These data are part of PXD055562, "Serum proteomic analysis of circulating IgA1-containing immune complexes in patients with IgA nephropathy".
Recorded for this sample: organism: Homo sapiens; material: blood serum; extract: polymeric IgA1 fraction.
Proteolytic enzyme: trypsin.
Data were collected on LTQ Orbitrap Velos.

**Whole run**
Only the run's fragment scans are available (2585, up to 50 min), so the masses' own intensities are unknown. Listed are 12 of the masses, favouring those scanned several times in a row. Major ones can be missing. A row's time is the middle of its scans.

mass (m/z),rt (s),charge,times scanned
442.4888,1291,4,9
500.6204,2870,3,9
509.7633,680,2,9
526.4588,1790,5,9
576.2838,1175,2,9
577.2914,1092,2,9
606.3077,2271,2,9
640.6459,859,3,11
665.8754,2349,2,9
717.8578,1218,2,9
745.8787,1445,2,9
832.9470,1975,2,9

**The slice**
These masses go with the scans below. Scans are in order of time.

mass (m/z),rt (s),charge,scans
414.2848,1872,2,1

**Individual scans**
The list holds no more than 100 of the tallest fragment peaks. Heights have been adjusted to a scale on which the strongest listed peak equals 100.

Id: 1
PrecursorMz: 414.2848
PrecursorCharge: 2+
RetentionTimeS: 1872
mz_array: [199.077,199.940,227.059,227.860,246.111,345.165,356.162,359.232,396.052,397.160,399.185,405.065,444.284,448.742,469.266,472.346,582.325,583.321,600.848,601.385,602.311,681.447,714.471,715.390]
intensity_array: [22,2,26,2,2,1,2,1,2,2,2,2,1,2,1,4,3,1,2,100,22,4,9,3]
Peak assignments:
472.346,y4
601.385,y5
714.471,y6
681.447,b6
Candidate: IIELLVK, 0.80

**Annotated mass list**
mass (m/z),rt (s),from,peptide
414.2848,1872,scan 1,IIELLVK (uncertain)